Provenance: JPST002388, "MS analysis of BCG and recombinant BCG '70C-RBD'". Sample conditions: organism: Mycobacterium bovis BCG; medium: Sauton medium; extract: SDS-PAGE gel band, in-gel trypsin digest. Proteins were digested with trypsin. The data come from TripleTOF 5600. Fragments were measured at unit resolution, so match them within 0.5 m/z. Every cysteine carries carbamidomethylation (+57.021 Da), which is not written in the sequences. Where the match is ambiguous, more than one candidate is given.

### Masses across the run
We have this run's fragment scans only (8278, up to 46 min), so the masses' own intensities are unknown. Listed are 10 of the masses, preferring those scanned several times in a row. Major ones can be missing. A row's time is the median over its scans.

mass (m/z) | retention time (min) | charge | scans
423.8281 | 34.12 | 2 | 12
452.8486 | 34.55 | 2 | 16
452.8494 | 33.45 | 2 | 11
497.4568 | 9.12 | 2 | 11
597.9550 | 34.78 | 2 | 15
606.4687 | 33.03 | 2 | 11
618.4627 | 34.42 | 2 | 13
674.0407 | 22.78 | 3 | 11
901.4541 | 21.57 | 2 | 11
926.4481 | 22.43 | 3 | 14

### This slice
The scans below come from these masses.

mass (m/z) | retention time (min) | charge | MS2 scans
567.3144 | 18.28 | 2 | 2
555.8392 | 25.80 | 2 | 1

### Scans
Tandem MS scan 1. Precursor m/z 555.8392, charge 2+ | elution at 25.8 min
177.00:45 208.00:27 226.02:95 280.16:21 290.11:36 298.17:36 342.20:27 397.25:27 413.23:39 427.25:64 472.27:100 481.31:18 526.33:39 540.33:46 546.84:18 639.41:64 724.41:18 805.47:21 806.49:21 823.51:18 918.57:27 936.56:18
Plausible peptides:
#1 [Acetyl]-MRPVIALIR - 40%
Ion assignments: 472.27 y4, 427.25 b3, 526.33 b4, 639.41 b5, 823.51 b7, 936.56 b8, 805.47 b7-18, 806.49 b7-17, 918.57 b8-18, 546.84 p-18^2+

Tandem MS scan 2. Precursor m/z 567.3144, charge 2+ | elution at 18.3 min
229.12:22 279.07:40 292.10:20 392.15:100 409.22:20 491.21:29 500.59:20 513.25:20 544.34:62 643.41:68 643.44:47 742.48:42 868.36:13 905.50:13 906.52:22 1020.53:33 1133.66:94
Plausible peptides:
#1 LSGSVQAVLM[Oxidation]L - 90%
Ion assignments: 279.07 y2, 392.15 y3, 491.21 y4, 1020.53 y10, 643.41 b7, 742.48 b8

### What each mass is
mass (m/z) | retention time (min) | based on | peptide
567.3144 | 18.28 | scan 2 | LSGSVQAVLM[Oxidation]L
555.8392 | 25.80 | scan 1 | [Acetyl]-MRPVIALIR (only a guess)